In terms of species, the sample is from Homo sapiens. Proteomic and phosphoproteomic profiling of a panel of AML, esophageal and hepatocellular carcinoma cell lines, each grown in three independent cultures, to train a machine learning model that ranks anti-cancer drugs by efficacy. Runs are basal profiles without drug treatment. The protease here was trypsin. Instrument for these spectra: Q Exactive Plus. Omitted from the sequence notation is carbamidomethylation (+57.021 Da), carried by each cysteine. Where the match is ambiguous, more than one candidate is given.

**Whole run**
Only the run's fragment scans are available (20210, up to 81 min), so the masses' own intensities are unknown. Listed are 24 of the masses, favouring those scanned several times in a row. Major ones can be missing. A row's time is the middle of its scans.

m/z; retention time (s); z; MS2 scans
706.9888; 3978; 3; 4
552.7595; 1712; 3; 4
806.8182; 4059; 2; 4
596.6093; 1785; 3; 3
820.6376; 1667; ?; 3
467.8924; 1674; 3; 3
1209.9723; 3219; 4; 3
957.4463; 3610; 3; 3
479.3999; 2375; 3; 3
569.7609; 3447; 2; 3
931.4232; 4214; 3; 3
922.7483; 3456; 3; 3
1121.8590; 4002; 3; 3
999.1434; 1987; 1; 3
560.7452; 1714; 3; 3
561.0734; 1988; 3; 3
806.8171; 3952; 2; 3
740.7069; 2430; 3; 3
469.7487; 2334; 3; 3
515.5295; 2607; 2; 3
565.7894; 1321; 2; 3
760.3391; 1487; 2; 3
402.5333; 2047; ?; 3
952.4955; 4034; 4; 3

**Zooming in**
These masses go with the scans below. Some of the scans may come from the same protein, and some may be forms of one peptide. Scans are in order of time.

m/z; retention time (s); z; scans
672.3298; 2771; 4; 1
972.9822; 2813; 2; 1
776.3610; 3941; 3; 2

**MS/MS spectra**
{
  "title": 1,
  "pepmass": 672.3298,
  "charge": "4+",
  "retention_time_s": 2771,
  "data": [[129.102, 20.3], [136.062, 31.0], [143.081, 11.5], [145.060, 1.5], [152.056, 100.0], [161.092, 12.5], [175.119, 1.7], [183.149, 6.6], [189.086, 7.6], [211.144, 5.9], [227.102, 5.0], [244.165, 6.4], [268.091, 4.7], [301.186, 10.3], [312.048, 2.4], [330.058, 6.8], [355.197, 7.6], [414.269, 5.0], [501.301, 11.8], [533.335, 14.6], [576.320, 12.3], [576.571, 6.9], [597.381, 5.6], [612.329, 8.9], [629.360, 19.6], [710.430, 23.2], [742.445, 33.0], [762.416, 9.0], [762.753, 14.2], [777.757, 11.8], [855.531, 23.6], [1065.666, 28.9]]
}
Likeliest peptide: TSS(ph)S(ph)ETEEKKPEKPLILQSLGPK
Reliability: weak, 40%
Alternative assignments: TSS(ph)SET(ph)EEKKPEKPLILQSLGPK, very weak, 20%; TSSS(ph)ET(ph)EEKKPEKPLILQSLGPK, very weak, 20%
The doubt is over which residue is modified.
Protein: CD2-associated protein (CD2AP, Q9Y5K6), if the peptide is right
Marked peaks under the best match: 129.102 [y1-H2O] | 161.092 [a2] | 183.149 [int. PL-CO] | 189.086 [b2] | 211.144 [int. PL] | 227.102 [int. PE] | 244.165 [y2] | 301.186 [y3] | 355.197 [int. KPE] | 414.269 [y4] | 501.301 [y5] | 533.335 [y10²⁺] | 597.381 [y11²⁺] | 612.329 [y6-NH3] | 629.360 [y6] | 710.430 [y13²⁺] | 742.445 [y7] | 855.531 [y8] | 1065.666 [y10]

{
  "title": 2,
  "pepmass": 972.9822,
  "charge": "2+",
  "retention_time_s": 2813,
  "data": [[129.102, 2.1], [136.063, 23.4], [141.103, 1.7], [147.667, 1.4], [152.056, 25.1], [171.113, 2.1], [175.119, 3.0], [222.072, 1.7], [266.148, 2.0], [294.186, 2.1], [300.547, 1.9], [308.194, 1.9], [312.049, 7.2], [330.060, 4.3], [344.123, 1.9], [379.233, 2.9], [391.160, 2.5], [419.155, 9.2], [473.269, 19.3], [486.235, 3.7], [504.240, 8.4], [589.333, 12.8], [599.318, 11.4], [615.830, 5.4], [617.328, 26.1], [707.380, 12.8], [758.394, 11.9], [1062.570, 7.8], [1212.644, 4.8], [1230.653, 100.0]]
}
Likeliest peptide: IS(ph)TYGLPAGGIQPHPQTK
Reliability: weak, 55%
Alternative assignments: IST(ph)YGLPAGGIQPHPQTK, very weak, 35%
The doubt is over which residue is modified.
Protein: CD2-associated protein (CD2AP, Q9Y5K6)
Marked peaks under the best match: 129.102 [y1-H2O] | 171.113 [int. GL] | 473.269 [y4] | 504.240 [b5-H3PO4] | 615.830 [y12²⁺] | 617.328 [b6-H3PO4] | 707.380 [y6] | 1062.570 [y10] | 1212.644 [y12-H2O] | 1230.653 [y12]

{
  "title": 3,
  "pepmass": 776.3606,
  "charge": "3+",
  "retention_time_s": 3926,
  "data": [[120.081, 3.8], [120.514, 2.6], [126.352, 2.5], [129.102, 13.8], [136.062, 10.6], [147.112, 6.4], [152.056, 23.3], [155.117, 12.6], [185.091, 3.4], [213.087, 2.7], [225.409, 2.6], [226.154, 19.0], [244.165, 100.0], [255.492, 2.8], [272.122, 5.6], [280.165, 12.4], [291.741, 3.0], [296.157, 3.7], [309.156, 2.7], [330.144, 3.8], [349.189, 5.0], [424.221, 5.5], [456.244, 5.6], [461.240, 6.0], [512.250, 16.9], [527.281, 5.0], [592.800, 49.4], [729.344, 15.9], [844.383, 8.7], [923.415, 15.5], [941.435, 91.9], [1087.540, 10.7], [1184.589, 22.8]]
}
Likeliest peptide: S(ph)LPSYLN(deam)GVMPPTQSFAPDPK
Reliability: strong, 90%
Protein: ERBB receptor feedback inhibitor 1 (ERRFI1, Q9UJM3)
Marked peaks: 120.081 [F immonium] | 129.102 [y1-H2O] | 147.112 [y1] | 185.091 [int. PS] | 213.087 [int. PD] | 226.154 [y2-H2O] | 244.165 [y2] | 272.122 [int. N(deam)GV] | 280.165 [b3-H3PO4] | 296.157 [int. PPT] | 424.221 [int. PPTQ] | 456.244 [y4] | 461.240 [int. LPSY] | 527.281 [y5] | 592.800 [y11²⁺] | 1087.540 [y10] | 1184.589 [y11]

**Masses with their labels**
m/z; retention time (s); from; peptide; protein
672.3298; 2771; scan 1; TSS(ph)S(ph)ETEEKKPEKPLILQSLGPK (only a guess); CD2AP, if the peptide is right
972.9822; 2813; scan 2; IS(ph)TYGLPAGGIQPHPQTK (site uncertain); CD2AP
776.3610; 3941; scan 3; S(ph)LPSYLN(deam)GVMPPTQSFAPDPK; ERRFI1